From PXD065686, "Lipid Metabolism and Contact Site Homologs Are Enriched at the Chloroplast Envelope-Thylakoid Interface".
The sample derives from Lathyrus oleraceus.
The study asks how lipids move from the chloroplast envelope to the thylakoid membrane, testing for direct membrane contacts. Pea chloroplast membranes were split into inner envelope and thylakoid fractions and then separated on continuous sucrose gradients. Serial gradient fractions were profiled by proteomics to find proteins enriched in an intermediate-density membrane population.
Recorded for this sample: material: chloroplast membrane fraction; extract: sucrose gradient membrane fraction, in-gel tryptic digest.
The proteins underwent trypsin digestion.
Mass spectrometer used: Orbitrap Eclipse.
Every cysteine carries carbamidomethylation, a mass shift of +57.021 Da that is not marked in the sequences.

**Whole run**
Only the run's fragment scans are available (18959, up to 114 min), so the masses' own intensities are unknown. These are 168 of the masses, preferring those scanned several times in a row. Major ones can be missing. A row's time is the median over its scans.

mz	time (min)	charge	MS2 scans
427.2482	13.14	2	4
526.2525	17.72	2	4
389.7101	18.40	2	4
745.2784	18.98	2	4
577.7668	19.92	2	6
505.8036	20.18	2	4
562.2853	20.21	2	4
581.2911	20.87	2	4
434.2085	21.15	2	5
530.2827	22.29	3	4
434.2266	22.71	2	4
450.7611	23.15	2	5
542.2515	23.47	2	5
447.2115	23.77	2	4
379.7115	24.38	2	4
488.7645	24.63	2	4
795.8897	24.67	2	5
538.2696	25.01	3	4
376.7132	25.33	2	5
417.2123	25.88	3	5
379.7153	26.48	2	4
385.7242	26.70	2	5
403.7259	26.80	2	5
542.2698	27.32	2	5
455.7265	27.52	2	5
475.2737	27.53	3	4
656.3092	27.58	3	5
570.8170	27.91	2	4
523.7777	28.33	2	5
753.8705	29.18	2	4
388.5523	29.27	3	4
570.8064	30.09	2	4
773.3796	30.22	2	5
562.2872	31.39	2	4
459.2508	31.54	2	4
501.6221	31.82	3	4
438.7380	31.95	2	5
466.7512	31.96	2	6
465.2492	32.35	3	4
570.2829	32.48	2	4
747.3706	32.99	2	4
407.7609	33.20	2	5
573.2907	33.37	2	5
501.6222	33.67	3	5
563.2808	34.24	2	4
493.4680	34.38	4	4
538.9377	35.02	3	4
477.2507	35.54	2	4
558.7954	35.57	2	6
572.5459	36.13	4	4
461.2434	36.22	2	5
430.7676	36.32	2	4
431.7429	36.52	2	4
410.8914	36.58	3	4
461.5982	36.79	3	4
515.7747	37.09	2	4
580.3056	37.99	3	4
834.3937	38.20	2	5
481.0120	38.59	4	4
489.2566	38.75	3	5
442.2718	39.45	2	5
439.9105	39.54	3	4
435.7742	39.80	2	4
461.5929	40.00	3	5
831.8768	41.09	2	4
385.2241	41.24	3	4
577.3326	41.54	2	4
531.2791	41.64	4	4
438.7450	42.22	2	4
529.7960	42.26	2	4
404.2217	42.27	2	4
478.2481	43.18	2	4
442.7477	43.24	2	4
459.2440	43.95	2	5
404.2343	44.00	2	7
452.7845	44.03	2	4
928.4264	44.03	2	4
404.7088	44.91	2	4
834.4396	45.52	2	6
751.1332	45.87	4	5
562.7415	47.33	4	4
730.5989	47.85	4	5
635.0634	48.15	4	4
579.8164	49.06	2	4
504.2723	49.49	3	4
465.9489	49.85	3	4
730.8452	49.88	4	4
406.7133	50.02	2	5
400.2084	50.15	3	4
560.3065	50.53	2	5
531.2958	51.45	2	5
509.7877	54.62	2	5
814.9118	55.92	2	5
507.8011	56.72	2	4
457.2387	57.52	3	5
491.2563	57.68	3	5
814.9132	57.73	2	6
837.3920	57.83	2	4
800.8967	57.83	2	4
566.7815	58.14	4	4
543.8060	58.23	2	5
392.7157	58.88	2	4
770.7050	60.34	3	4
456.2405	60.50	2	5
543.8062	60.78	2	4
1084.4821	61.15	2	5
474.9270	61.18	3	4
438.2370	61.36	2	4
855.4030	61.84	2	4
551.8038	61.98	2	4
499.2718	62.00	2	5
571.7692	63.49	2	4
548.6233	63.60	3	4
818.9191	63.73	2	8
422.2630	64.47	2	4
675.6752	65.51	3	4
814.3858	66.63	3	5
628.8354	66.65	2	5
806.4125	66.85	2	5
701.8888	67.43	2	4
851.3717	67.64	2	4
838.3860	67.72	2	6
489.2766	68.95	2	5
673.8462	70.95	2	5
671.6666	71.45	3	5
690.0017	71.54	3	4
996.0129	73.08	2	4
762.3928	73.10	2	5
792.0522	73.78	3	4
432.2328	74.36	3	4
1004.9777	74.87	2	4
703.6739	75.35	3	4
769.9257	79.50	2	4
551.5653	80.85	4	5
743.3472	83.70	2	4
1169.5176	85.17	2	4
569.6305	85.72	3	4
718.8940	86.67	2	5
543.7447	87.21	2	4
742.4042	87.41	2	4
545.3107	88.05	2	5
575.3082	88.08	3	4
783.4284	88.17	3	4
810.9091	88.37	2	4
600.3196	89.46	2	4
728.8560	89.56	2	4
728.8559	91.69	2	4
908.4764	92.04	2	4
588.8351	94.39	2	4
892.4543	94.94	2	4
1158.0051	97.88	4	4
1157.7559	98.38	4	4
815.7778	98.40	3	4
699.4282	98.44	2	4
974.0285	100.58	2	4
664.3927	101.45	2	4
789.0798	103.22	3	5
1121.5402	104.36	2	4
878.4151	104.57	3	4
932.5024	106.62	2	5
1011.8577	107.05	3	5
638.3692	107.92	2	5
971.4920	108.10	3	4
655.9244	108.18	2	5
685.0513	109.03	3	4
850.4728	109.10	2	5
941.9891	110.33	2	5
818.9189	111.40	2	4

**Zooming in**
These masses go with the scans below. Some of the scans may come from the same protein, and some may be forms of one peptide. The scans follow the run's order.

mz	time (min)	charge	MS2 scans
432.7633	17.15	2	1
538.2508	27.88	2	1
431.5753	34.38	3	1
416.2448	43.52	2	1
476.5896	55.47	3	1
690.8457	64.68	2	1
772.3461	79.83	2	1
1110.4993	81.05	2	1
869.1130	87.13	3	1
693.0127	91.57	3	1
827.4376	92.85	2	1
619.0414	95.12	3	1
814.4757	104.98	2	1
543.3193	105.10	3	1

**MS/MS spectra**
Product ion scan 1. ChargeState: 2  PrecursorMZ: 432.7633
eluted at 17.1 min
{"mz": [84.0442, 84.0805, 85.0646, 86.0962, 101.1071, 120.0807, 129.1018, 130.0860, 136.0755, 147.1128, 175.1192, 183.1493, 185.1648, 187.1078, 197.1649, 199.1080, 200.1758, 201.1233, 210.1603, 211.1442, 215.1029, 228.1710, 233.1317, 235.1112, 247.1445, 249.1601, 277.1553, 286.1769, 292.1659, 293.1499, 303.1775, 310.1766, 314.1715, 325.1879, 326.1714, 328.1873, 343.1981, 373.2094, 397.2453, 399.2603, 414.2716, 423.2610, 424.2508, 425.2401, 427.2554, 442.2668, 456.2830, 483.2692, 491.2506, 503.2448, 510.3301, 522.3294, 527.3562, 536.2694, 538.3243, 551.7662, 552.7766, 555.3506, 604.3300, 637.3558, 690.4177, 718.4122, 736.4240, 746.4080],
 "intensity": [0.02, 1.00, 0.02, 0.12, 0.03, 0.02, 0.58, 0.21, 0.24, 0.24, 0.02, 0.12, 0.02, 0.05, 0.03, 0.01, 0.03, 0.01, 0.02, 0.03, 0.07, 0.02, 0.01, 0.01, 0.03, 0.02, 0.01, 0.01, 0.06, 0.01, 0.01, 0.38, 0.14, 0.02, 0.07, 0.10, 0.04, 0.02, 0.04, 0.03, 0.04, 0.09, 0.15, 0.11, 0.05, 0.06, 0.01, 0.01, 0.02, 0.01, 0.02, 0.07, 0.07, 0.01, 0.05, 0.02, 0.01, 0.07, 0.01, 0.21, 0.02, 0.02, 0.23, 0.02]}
What each peak is:
| m/z | ion |
|---|---|
| 84.0805 | immonium K-NH3 |
| 129.1018 | y1-H2O |
| 310.1766 | y2 |
| 147.1128 | y1 |
| 136.0755 | immonium Y |
| 736.4240 | y6 |
| 130.0860 | y1-NH3 |
| 637.3558 | y5 |
| 424.2508 | p-NH3^2+ |
| 314.1715 | internal VDV |
| 86.0962 | immonium L/I |
| 425.2401 | b4-NH3 |
| 328.1873 | internal DVI |
| 423.2610 | y3 |
| 215.1029 | internal VD |
| 522.3294 | y4 |
| 326.1714 | b3-NH3 |
| 527.3562 | a5 |
| 555.3506 | b5 |
| 442.2668 | b4 |
| 292.1659 | y2-H2O |
| 187.1078 | internal VD-CO |
| 538.3243 | b5-NH3 |
| 427.2554 | internal VDVI |
| 414.2716 | a4 |
| 343.1981 | b3 |
| 200.1758 | a2 |
| 211.1442 | b2-NH3 |
| 101.1071 | a1 |
| 491.2506 | internal DVIY |
| 249.1601 | internal IY-CO |
| 325.1879 | b3-H2O |
| 690.4177 | a6 |
| 210.1603 | b2-H2O |
| 718.4122 | b6 |
| 228.1710 | b2 |
| 277.1553 | internal IY |
| 293.1499 | y2-NH3 |
Rank 1: KVDVIYK - 99%

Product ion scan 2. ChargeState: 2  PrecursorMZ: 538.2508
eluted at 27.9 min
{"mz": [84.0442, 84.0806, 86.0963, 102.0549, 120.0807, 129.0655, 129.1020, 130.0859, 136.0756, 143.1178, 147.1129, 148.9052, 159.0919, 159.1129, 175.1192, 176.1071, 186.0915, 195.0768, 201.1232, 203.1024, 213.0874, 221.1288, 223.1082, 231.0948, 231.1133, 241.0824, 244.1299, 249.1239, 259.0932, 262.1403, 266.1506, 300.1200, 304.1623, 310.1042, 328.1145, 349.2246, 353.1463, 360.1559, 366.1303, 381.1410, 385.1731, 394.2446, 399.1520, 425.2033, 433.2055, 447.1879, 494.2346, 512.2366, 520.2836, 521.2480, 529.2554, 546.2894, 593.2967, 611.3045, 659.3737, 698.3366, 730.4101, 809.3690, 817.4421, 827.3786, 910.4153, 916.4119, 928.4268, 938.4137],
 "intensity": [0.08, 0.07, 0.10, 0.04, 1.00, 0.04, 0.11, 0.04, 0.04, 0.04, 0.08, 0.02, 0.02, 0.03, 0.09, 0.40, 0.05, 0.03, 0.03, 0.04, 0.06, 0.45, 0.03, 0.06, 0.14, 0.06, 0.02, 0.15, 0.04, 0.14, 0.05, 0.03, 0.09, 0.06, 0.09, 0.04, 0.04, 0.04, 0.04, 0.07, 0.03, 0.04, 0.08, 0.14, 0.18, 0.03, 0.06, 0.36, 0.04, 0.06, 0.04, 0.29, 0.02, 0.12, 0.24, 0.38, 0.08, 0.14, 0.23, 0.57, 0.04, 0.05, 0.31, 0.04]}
What each peak is:
| m/z | ion |
|---|---|
| 120.0807 | immonium F |
| 827.3786 | y7 |
| 221.1288 | a2 |
| 698.3366 | y6 |
| 512.2366 | y4 |
| 928.4268 | y8 |
| 249.1239 | b2 |
| 231.1133 | b2-H2O |
| 262.1403 | y2 |
| 425.2033 | y3 |
| 809.3690 | y7-H2O |
| 611.3045 | y5 |
| 129.1020 | y1-H2O |
| 84.0442 | immonium E-H2O |
| 147.1129 | y1 |
| 84.0806 | immonium K-NH3 |
| 136.0756 | immonium Y |
| 102.0549 | immonium E |
| 360.1559 | b3-H2O |
| 910.4153 | y8-H2O |
| 130.0859 | y1-NH3 |
| 366.1303 | internal SYD |
| 447.1879 | b4-H2O |
| 593.2967 | y5-H2O |
| 244.1299 | y2-H2O |
Rank 1: FTESVSYDK - 99%

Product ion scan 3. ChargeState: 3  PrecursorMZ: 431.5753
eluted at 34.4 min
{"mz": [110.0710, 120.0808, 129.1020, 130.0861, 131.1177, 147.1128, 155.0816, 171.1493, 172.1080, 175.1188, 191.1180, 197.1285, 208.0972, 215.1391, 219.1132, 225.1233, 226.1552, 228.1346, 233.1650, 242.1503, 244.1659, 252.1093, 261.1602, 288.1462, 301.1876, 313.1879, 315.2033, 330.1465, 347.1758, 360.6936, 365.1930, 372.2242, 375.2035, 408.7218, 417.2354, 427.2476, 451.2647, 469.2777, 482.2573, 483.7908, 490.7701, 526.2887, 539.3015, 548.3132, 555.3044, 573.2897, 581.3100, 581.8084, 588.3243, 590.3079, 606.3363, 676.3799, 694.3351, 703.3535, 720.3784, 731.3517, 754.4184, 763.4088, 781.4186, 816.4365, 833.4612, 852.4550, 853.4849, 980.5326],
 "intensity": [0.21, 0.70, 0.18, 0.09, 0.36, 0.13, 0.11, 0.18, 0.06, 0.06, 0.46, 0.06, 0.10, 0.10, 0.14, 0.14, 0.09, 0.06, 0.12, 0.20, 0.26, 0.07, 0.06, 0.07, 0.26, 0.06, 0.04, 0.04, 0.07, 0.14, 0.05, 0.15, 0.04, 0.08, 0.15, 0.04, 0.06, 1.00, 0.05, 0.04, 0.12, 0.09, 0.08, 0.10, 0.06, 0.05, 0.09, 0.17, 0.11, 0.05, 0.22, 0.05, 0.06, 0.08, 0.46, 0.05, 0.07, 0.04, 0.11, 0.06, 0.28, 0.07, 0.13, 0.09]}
What each peak is:
| m/z | ion |
|---|---|
| 469.2777 | y5 |
| 120.0808 | immonium F |
| 720.3784 | y7 |
| 191.1180 | internal AF-CO |
| 833.4612 | y8 |
| 244.1659 | y2 |
| 301.1876 | y3 |
| 606.3363 | y6 |
| 110.0710 | immonium H |
| 242.1503 | b2 |
| 129.1020 | y1-H2O |
| 581.8084 | y11-NH3^2+ |
| 417.2354 | y8^2+ |
| 372.2242 | y4 |
| 225.1233 | b2-NH3 |
| 219.1132 | internal AF |
| 360.6936 | y7^2+ |
| 147.1128 | y1 |
| 233.1650 | internal FL-CO |
| 490.7701 | y9^2+ |
| 155.0816 | internal GP |
| 130.0861 | y1-NH3 |
| 226.1552 | y2-H2O |
| 980.5326 | y9 |
| 526.2887 | y10^2+ |
| 703.3535 | y7-NH3 |
| 408.7218 | y8-NH3^2+ |
| 252.1093 | internal NH |
| 816.4365 | y8-NH3 |
| 228.1346 | internal LN |
| 313.1879 | b3 |
| 261.1602 | internal FL |
| 365.1930 | internal LNH |
| 482.2573 | y9-NH3^2+ |
| 375.2035 | internal FLN |
Rank 1: LQAFLNHPAGPK - 99%

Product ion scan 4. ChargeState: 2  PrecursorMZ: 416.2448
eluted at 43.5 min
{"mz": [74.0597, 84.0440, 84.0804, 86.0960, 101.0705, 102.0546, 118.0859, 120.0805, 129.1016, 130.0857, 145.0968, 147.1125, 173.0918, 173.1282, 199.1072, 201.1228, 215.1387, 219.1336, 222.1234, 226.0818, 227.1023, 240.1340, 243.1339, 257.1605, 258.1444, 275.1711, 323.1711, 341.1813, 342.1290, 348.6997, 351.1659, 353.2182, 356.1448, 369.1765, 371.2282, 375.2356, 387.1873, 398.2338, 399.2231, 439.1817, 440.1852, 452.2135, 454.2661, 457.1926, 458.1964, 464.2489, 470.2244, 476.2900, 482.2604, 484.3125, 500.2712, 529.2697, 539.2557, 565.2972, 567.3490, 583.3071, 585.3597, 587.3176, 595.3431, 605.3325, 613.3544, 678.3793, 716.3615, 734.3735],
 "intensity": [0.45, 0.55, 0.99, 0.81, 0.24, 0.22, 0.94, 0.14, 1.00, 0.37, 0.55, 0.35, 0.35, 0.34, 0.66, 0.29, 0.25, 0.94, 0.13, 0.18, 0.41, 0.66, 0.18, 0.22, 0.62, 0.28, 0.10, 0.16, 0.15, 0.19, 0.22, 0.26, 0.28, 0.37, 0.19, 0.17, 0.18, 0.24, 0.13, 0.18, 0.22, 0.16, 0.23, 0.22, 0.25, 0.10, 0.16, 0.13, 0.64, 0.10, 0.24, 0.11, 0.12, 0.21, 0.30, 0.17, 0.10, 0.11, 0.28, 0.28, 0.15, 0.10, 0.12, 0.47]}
What each peak is:
| m/z | ion |
|---|---|
| 84.0804 | immonium K-NH3 |
| 219.1336 | y2 |
| 118.0859 | y1 |
| 86.0960 | immonium L/I |
| 240.1340 | b2-H2O |
| 482.2604 | b4-H2O |
| 258.1444 | b2 |
| 84.0440 | immonium E-H2O |
| 74.0597 | immonium T |
| 369.1765 | b3-H2O |
| 201.1228 | y2-H2O |
| 595.3431 | b5-H2O |
| 353.2182 | internal KEL-H2O |
| 500.2712 | b4 |
| 102.0546 | a1 |
| 348.6997 | b6-H2O^2+ |
| 371.2282 | internal KEL |
| 387.1873 | b3 |
| 613.3544 | b5 |
| 484.3125 | internal KELL |
| 585.3597 | a5 |
Rank 1: EKELLTV - 98%

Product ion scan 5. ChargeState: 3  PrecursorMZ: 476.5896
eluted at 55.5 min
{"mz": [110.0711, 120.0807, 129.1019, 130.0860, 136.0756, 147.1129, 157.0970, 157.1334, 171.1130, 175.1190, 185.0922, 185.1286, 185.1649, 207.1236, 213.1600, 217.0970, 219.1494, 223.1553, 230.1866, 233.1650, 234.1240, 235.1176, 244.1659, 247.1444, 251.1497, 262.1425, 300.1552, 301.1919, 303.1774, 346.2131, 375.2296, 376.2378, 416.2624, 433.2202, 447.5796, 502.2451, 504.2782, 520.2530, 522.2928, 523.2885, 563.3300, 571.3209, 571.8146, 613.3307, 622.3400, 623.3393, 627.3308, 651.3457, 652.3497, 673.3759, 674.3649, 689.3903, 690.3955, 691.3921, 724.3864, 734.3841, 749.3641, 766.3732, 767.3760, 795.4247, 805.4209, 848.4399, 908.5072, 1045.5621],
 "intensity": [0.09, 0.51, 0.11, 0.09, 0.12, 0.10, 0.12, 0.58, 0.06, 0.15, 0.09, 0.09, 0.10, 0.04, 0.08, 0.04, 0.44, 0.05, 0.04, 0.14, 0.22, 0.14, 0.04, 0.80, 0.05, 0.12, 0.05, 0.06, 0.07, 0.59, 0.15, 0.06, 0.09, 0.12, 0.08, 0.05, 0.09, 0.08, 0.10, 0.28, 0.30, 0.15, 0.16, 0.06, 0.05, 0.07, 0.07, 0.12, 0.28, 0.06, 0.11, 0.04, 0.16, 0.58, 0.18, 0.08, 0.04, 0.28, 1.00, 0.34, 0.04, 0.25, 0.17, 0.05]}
What each peak is:
| m/z | ion |
|---|---|
| 120.0807 | immonium F |
| 795.4247 | y7 |
| 523.2885 | y9^2+ |
| 724.3864 | y6 |
| 908.5072 | y8 |
| 571.8146 | y10^2+ |
| 157.0970 | a2 |
| 262.1425 | y2 |
| 433.2202 | internal PTPH |
| 129.1019 | y1-H2O |
| 147.1129 | y1 |
| 522.2928 | y4 |
| 110.0711 | immonium H |
| 130.0860 | y1-NH3 |
| 504.2782 | y4-H2O |
| 185.0922 | b2 |
| 520.2530 | b5 |
| 447.5796 | y12^3+ |
| 623.3393 | y5 |
| 613.3307 | y11-H2O^2+ |
| 1045.5621 | y9 |
| 502.2451 | b5-H2O |
| 622.3400 | y11^2+ |
| 805.4209 | b8 |
Rank 1: SPTPHIATTFLDK - 99%

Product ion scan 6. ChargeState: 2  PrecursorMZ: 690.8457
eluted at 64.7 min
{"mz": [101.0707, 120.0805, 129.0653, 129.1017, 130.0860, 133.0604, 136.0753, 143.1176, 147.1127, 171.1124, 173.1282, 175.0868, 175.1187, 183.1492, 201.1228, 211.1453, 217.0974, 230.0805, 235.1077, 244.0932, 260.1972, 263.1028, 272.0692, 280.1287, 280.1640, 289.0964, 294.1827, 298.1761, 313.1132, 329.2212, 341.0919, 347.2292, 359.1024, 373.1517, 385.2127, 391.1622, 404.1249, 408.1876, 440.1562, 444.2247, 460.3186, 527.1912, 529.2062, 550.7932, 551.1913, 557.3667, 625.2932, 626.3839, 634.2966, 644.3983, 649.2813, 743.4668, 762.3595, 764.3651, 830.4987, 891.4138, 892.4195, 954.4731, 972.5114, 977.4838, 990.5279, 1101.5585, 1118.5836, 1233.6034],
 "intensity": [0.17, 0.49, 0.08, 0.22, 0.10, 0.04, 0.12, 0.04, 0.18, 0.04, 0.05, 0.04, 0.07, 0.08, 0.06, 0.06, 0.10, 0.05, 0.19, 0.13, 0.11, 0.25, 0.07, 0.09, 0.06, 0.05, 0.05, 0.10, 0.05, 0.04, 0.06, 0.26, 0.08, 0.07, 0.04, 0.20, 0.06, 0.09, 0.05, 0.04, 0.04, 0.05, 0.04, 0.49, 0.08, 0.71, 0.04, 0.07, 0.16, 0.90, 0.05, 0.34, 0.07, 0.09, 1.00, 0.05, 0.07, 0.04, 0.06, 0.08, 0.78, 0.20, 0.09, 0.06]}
What each peak is:
| m/z | ion |
|---|---|
| 830.4987 | y8 |
| 644.3983 | y6 |
| 990.5279 | y9 |
| 557.3667 | y5 |
| 550.7932 | y10-H2O^2+ |
| 120.0805 | immonium F |
| 743.4668 | y7 |
| 347.2292 | y3 |
| 263.1028 | b2 |
| 129.1017 | y1-H2O |
| 391.1622 | b3 |
| 1101.5585 | y10-NH3 |
| 235.1077 | a2 |
| 147.1127 | y1 |
| 101.0707 | immonium Q |
| 244.0932 | internal DQ |
| 260.1972 | y2 |
| 130.0860 | y1-NH3 |
| 298.1761 | internal SPL |
| 1118.5836 | y10 |
| 551.1913 | b4 |
| 183.1492 | internal PL-CO |
| 373.1517 | b3-H2O |
| 626.3839 | y6-H2O |
| 404.1249 | internal DQC |
| 211.1453 | internal PL |
| 280.1640 | internal SPL-H2O |
| 201.1228 | internal LS |
| 972.5114 | y9-H2O |
| 289.0964 | internal QC |
| 173.1282 | internal LS-CO |
| 329.2212 | y3-H2O |
Rank 1: FDQCSVSPLSLK - 99%

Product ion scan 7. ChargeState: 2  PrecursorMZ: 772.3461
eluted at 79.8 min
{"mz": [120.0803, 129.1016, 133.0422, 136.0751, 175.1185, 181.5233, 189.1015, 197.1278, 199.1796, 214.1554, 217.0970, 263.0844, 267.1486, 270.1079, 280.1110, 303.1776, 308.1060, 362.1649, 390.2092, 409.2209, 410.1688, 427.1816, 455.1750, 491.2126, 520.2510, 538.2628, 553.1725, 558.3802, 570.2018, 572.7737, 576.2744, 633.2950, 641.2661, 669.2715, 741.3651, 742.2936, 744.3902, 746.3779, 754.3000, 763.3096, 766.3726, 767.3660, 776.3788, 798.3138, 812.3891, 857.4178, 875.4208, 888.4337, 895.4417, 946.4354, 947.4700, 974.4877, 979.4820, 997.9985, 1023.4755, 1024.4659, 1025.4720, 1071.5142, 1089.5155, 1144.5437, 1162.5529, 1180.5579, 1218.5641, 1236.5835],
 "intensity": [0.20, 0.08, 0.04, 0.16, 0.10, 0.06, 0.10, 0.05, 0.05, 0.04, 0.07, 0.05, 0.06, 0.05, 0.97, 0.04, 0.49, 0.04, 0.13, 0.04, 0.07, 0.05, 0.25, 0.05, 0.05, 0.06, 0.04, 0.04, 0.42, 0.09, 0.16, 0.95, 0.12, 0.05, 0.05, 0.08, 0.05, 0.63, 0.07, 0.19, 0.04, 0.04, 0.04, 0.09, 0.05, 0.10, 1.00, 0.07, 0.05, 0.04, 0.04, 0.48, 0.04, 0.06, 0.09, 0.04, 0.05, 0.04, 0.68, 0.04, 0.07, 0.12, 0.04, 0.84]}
What each peak is:
| m/z | ion |
|---|---|
| 875.4208 | y9 |
| 280.1110 | a2 |
| 633.2950 | y7 |
| 1236.5835 | y12 |
| 1089.5155 | y11 |
| 746.3779 | y8 |
| 308.1060 | b2 |
| 974.4877 | y10 |
| 570.2018 | b4 |
| 455.1750 | b3 |
| 120.0803 | immonium F |
| 576.2744 | y6 |
| 390.2092 | y4 |
| 175.1185 | y1 |
| 857.4178 | y9-H2O |
| 798.3138 | b6 |
| 410.1688 | internal FFD |
| 669.2715 | b5 |
| 491.2126 | internal FDVE |
| 427.1816 | a3 |
| 1218.5641 | y12-H2O |
| 133.0422 | a1 |
| 303.1776 | y3 |
| 1071.5142 | y11-H2O |
Rank 1: CFFDVEIGGESAGR - 99%

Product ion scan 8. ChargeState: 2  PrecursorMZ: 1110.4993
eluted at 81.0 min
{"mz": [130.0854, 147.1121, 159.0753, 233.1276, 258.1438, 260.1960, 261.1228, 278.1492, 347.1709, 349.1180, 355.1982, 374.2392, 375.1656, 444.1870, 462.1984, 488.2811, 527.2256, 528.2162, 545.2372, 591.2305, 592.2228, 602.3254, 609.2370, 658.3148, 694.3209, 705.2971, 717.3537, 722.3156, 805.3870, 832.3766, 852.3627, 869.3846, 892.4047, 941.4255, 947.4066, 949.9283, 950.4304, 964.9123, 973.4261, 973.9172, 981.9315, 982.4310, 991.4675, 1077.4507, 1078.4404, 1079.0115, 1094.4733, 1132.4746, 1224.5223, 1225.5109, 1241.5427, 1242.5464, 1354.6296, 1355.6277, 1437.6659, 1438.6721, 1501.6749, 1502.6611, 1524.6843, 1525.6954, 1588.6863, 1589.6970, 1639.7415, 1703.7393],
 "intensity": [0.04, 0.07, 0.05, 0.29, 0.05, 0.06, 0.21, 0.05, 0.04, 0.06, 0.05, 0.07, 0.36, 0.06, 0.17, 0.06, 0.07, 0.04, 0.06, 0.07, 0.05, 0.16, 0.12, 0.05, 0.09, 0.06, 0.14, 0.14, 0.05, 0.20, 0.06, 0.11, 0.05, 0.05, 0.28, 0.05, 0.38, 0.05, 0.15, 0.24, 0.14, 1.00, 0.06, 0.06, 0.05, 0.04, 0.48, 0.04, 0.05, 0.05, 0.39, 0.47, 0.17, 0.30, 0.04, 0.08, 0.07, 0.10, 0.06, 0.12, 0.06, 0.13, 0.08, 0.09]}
What each peak is:
| m/z | ion |
|---|---|
| 1094.4733 | y9 |
| 1242.5464 | y10 isotope |
| 1241.5427 | y10 |
| 375.1656 | internal PYN |
| 947.4066 | y8 |
| 832.3766 | y7 |
| 462.1984 | internal PYNS |
| 1354.6296 | y11 |
| 602.3254 | y5 |
| 973.4261 | y16-NH3^2+ |
| 981.9315 | y16^2+ |
| 722.3156 | internal PYNSM(ox)L |
| 717.3537 | y6 |
| 609.2370 | internal PYNSM(ox) |
| 374.2392 | y3 |
| 147.1121 | y1 |
| 1501.6749 | y12 |
| 1524.6843 | y13-CH4SO |
| 260.1960 | y2 |
| 349.1180 | internal NSM(ox) |
| 1077.4507 | y9-NH3 |
| 488.2811 | y4 |
| 1588.6863 | y13 |
| 355.1982 | b4 |
| 1224.5223 | y10-NH3 |
| 949.9283 | y16-CH4SO^2+ |
| 159.0753 | b2 |
| 258.1438 | b3 |
| 1437.6659 | y12-CH4SO |
| 130.0854 | y1-NH3 |
Rank 1: TGVPYNSM(ox)LFFDDDNNNIK - 99%

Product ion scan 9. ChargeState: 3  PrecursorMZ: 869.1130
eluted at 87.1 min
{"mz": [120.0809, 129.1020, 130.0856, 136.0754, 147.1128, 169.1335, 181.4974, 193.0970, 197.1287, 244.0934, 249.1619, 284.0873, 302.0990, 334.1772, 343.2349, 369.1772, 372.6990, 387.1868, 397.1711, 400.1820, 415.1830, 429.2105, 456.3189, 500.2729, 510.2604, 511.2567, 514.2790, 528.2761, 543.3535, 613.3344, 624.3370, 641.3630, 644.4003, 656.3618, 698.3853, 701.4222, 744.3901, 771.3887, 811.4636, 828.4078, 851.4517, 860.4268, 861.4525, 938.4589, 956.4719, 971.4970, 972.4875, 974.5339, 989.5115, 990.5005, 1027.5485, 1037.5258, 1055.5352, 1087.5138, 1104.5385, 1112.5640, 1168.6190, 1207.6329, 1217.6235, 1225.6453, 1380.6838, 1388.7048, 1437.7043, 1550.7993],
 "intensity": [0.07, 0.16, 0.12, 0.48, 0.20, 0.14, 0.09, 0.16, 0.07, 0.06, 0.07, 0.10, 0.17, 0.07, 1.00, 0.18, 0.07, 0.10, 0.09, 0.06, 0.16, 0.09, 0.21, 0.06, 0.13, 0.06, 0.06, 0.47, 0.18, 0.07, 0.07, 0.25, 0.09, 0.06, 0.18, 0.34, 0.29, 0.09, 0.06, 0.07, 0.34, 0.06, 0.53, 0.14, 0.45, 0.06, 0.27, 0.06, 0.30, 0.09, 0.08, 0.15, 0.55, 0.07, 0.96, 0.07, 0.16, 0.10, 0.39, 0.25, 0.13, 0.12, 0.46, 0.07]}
What each peak is:
| m/z | ion |
|---|---|
| 343.2349 | y3 |
| 1104.5385 | y10 |
| 1055.5352 | b10 |
| 861.4525 | y8 |
| 136.0754 | immonium Y |
| 1437.7043 | y13 |
| 956.4719 | b9 |
| 1217.6235 | y11 |
| 701.4222 | y7 |
| 989.5115 | y9 |
| 972.4875 | y9-NH3 |
| 1225.6453 | b12 |
| 456.3189 | y4 |
| 147.1128 | y1 |
| 543.3535 | y5 |
| 302.0990 | b3 |
| 129.1020 | y1-H2O |
| 1168.6190 | b11 |
| 415.1830 | b4 |
| 1037.5258 | b10-H2O |
| 938.4589 | b9-H2O |
| 169.1335 | internal PV-CO |
| 1380.6838 | y12 |
| 510.2604 | b5-H2O |
| 130.0856 | y1-NH3 |
| 1388.7048 | b13 |
| 1207.6329 | b12-H2O |
| 284.0873 | b3-H2O |
| 387.1868 | a4 |
| 771.3887 | b7 |
| 429.2105 | internal KDGQ |
| 644.4003 | y6 |
| 397.1711 | b4-H2O |
| 1027.5485 | a10 |
| 1550.7993 | y14 |
| 197.1287 | internal PV |
| 828.4078 | b8 |
| 1087.5138 | y10-NH3 |
| 334.1772 | internal IGY |
| 613.3344 | b12^2+ |
| 400.1820 | internal DGQV |
| 656.3618 | b6 |
| 244.0934 | internal DQ |
| 971.4970 | y9-H2O |
Rank 1: EGDIIKDGQVIGYLDQCGTSLPVK - 99%

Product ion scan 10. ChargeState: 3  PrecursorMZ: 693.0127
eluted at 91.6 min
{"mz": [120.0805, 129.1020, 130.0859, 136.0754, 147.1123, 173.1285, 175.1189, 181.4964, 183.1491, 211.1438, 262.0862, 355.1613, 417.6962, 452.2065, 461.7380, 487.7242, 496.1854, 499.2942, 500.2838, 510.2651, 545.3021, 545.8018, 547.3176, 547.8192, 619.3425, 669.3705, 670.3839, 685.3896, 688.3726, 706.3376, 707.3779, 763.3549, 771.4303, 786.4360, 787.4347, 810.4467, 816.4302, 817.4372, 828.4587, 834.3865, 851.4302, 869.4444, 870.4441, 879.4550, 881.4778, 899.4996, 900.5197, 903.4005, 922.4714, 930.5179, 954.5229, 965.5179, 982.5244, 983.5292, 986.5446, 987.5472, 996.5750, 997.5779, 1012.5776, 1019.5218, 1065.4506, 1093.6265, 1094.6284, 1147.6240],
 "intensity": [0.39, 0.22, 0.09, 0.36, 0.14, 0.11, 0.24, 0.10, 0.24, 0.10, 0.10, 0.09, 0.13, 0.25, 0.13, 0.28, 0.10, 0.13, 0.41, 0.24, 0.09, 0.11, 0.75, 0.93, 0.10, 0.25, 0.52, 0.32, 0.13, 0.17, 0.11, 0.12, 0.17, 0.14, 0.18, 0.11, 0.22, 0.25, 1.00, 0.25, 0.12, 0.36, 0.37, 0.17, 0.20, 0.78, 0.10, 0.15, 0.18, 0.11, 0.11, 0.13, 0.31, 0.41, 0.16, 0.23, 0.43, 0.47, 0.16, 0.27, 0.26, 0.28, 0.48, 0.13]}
What each peak is:
| m/z | ion |
|---|---|
| 828.4587 | y8 |
| 899.4996 | y9 |
| 670.3839 | y6 |
| 500.2838 | y4 |
| 120.0805 | immonium F |
| 1065.4506 | b10 |
| 834.3865 | b8 |
| 175.1189 | y1 |
| 881.4778 | y9-H2O |
| 771.4303 | y7 |
| 1012.5776 | y10 |
| 763.3549 | b7 |
| 810.4467 | y8-H2O |
| 262.0862 | b2 |
| 496.1854 | b4 |
Rank 1: M(ox)NFSPLGACALAGTGLPIDR - 99%
Probably co-isolated: KFETLSYLPPLTPEQLAK/3 at m/z 692.39, with y1 147.1123, b5 619.3425, y6 685.3896, y7 786.4360, b7 869.4444, b8 982.5244, y9 996.5750, y10 1093.6265

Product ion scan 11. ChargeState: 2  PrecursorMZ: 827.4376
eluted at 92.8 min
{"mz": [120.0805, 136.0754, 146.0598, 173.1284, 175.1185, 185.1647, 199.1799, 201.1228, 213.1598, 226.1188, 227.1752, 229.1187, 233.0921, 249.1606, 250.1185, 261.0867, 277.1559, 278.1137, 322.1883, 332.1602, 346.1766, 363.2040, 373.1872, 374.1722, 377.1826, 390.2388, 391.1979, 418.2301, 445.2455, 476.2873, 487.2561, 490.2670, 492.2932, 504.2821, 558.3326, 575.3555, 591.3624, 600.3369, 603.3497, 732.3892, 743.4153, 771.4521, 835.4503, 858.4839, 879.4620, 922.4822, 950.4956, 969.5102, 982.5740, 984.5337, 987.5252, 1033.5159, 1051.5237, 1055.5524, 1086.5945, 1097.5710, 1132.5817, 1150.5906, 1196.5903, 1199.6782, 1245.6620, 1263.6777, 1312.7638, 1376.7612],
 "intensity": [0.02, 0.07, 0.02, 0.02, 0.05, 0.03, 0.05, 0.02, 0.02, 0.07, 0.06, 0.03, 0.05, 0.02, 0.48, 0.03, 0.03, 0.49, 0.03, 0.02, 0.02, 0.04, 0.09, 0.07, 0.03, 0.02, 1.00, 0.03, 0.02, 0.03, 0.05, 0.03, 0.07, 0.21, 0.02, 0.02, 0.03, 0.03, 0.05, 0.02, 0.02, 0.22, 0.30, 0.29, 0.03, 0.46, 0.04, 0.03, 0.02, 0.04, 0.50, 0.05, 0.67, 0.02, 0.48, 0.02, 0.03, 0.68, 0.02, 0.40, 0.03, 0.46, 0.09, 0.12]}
What each peak is:
| m/z | ion |
|---|---|
| 391.1979 | b3 |
| 1150.5906 | y10 |
| 1051.5237 | y9 |
| 987.5252 | y9-CH4SO |
| 278.1137 | b2 |
| 250.1185 | a2 |
| 1086.5945 | y10-CH4SO |
| 1263.6777 | y11 |
| 922.4822 | y8 |
| 1199.6782 | y11-CH4SO |
| 835.4503 | y7 |
| 858.4839 | y8-CH4SO |
| 771.4521 | y7-CH4SO |
| 504.2821 | b4 |
| 1376.7612 | y12 |
| 1312.7638 | y12-CH4SO |
| 373.1872 | b3-H2O |
| 492.2932 | y4 |
| 374.1722 | b3-NH3 |
| 136.0754 | immonium Y |
| 227.1752 | internal LL |
| 1033.5159 | y9-H2O |
| 603.3497 | b5 |
| 199.1799 | internal LL-CO |
| 175.1185 | y1 |
| 487.2561 | b4-NH3 |
| 363.2040 | a3 |
| 418.2301 | y7^2+ |
| 322.1883 | y2 |
| 261.0867 | b2-NH3 |
| 1245.6620 | y11-H2O |
| 277.1559 | internal YL |
| 185.1647 | internal LV-CO |
| 229.1187 | internal VE |
| 591.3624 | y5 |
| 1132.5817 | y10-H2O |
| 476.2873 | a4 |
| 732.3892 | b6 |
| 213.1598 | internal LV |
| 201.1228 | internal VE-CO |
| 120.0805 | immonium F |
| 390.2388 | internal YLL |
| 575.3555 | a5 |
| 249.1606 | internal YL-CO |
Rank 1: NYLLVESPM(ox)VGLFR - 99%

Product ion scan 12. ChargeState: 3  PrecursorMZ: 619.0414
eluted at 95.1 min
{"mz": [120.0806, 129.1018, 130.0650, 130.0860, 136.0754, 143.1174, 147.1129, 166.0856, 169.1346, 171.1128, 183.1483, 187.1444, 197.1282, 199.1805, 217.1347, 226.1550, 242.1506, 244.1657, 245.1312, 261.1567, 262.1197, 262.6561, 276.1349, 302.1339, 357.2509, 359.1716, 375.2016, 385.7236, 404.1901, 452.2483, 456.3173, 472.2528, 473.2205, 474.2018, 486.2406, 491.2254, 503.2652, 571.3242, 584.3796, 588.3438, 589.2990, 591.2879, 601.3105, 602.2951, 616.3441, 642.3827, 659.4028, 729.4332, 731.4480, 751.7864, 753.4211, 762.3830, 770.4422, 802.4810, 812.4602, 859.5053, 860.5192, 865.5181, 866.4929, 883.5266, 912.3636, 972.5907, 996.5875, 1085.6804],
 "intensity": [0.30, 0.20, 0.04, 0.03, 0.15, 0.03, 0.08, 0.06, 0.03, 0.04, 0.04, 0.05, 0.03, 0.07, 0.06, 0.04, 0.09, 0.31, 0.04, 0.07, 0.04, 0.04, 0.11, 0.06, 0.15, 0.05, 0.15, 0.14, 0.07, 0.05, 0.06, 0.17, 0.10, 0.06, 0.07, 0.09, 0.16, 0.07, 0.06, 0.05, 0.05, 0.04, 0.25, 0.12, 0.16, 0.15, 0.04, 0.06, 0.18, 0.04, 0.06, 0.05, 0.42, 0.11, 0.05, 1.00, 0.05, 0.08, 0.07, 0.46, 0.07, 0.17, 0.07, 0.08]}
What each peak is:
| m/z | ion |
|---|---|
| 859.5053 | y8 |
| 883.5266 | b8 |
| 770.4422 | b7 |
| 244.1657 | y2 |
| 120.0806 | immonium F |
| 129.1018 | y1-H2O |
| 731.4480 | y6 |
| 972.5907 | y9 |
| 375.2016 | internal FQV |
| 357.2509 | y3 |
| 642.3827 | b6 |
| 385.7236 | b7^2+ |
| 802.4810 | y7 |
| 276.1349 | internal FQ |
| 242.1506 | internal LQ |
| 147.1129 | y1 |
| 865.5181 | b8-H2O |
| 1085.6804 | y10 |
| 866.4929 | b8-NH3 |
| 584.3796 | y5 |
| 302.1339 | internal TEA |
| 753.4211 | b7-NH3 |
| 456.3173 | y4 |
| 226.1550 | y2-H2O |
| 171.1128 | internal IG |
| 130.0860 | y1-NH3 |
| 143.1174 | internal IG-CO |
Rank 1: VKTEALQLIGAFQVLPK - 99%

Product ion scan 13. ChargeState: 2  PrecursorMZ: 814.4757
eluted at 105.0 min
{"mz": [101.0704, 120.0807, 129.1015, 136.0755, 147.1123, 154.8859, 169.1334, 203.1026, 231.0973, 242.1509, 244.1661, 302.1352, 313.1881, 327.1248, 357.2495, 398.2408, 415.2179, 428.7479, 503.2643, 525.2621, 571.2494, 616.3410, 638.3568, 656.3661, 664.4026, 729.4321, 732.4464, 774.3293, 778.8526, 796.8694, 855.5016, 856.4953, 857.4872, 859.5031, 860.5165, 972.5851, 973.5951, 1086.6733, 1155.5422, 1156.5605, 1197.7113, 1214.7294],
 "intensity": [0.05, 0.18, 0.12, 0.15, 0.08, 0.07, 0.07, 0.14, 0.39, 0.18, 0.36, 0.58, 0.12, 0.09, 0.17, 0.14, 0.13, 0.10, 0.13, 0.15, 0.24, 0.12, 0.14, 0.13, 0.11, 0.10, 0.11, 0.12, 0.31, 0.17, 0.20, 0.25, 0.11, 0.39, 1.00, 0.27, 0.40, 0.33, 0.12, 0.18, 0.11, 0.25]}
Relative to scan 12, the neutral mass is about 227.17 Da lighter. The peaks in common include scan 12's y1, y2, y3, y8 and y9. Shifted by that mass: scan 12's b6 to 415.2179 (b4 here), b8 to 656.3661 (b6 here).
What each peak is:
| m/z | ion |
|---|---|
| 302.1352 | b3 |
| 859.5031 | y8 |
| 231.0973 | b2 |
| 244.1661 | y2 |
| 972.5851 | y9 |
| 120.0807 | immonium F |
| 242.1509 | internal IGA |
| 357.2495 | y3 |
| 525.2621 | b5-H2O |
| 638.3568 | b6-H2O |
| 203.1026 | a2 |
| 415.2179 | b4 |
| 656.3661 | b6 |
| 129.1015 | y1-H2O |
| 313.1881 | internal ALQ |
| 147.1123 | y1 |
| 101.0704 | immonium Q |
Rank 1: TEALQLIGAFQVLPK - 99%

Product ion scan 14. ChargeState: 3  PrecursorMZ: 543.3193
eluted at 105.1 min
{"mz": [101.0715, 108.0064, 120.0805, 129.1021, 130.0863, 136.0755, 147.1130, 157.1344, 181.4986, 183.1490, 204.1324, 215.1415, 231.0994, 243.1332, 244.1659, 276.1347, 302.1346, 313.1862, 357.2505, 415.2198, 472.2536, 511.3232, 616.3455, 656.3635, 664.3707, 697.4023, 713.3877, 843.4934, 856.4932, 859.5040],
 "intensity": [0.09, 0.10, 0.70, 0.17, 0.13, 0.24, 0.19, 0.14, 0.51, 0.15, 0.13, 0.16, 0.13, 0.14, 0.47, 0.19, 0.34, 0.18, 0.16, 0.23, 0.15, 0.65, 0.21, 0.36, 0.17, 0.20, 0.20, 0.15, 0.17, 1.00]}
The same neutral mass as scan 13, in a different charge state and at about the same time. Shared peaks include that scan's b2, b3, b4, b6, y1, y2, y3 and y8.
What each peak is:
| m/z | ion |
|---|---|
| 859.5040 | y8 |
| 120.0805 | immonium F |
| 244.1659 | y2 |
| 656.3635 | b6 |
| 302.1346 | b3 |
| 415.2198 | b4 |
| 147.1130 | y1 |
| 276.1347 | internal FQ |
| 313.1862 | internal ALQ |
| 129.1021 | y1-H2O |
| 357.2505 | y3 |
| 231.0994 | b2 |
| 130.0863 | y1-NH3 |
| 101.0715 | immonium Q |
Rank 1: TEALQLIGAFQVLPK - 99%

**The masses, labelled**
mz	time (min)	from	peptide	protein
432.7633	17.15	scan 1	KVDVIYK	Ribosome-recycling factor, chloroplastic (A0A9D4W348)
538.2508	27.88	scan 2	FTESVSYDK	argininosuccinate lyase (A0A9D5AG87)
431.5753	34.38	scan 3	LQAFLNHPAGPK	Mitochondrial pyruvate carrier (A0A9D5BP28)
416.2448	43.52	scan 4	EKELLTV	Ribosome-recycling factor, chloroplastic (A0A9D4W348)
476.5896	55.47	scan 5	SPTPHIATTFLDK	Magnesium-dependent phosphatase 1 (A0A9D4VLE2)
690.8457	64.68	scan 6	FDQCSVSPLSLK	ATP-dependent RNA helicase (A0A9D4XNA1)
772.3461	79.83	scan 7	CFFDVEIGGESAGR	Peptidyl-prolyl cis-trans isomerase (A0A9D4WB51)
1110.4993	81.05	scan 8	TGVPYNSM(ox)LFFDDDNNNIK	Magnesium-dependent phosphatase 1 (A0A9D4VLE2)
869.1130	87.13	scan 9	EGDIIKDGQVIGYLDQCGTSLPVK	Lipoyl-binding domain-containing protein (A0A9D5B838)
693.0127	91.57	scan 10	M(ox)NFSPLGACALAGTGLPIDR	argininosuccinate lyase (A0A9D5AG87)
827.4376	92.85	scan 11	NYLLVESPM(ox)VGLFR	Lipoyl-binding domain-containing protein (A0A9D5B838)
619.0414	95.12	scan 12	VKTEALQLIGAFQVLPK	Magnesium-dependent phosphatase 1 (A0A9D4VLE2)
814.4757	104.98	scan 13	TEALQLIGAFQVLPK	Magnesium-dependent phosphatase 1 (A0A9D4VLE2)
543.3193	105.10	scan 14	TEALQLIGAFQVLPK	Magnesium-dependent phosphatase 1 (A0A9D4VLE2)

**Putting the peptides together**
- Scans 1 and 4: 2 peptides of Ribosome-recycling factor, chloroplastic (KIW84_061683, A0A9D4W348). These scans cover residues 252-258 and 261-267 of its 267 residues.
- Scans 2 and 10: 2 peptides of argininosuccinate lyase (KIW84_051596, A0A9D5AG87). These scans cover residues 94-102 and 264-283 of its 533 residues.
- Scans 5, 8, 12, 13 and 14: 4 peptides of Magnesium-dependent phosphatase 1 (KIW84_072597, A0A9D4VLE2). These scans cover residues 7-23, 73-85 and 115-133 of its 176 residues.
- Scans 9 and 11: 2 peptides of Lipoyl-binding domain-containing protein (KIW84_021018, A0A9D5B838). These scans cover residues 217-230 and 246-269 of its 304 residues.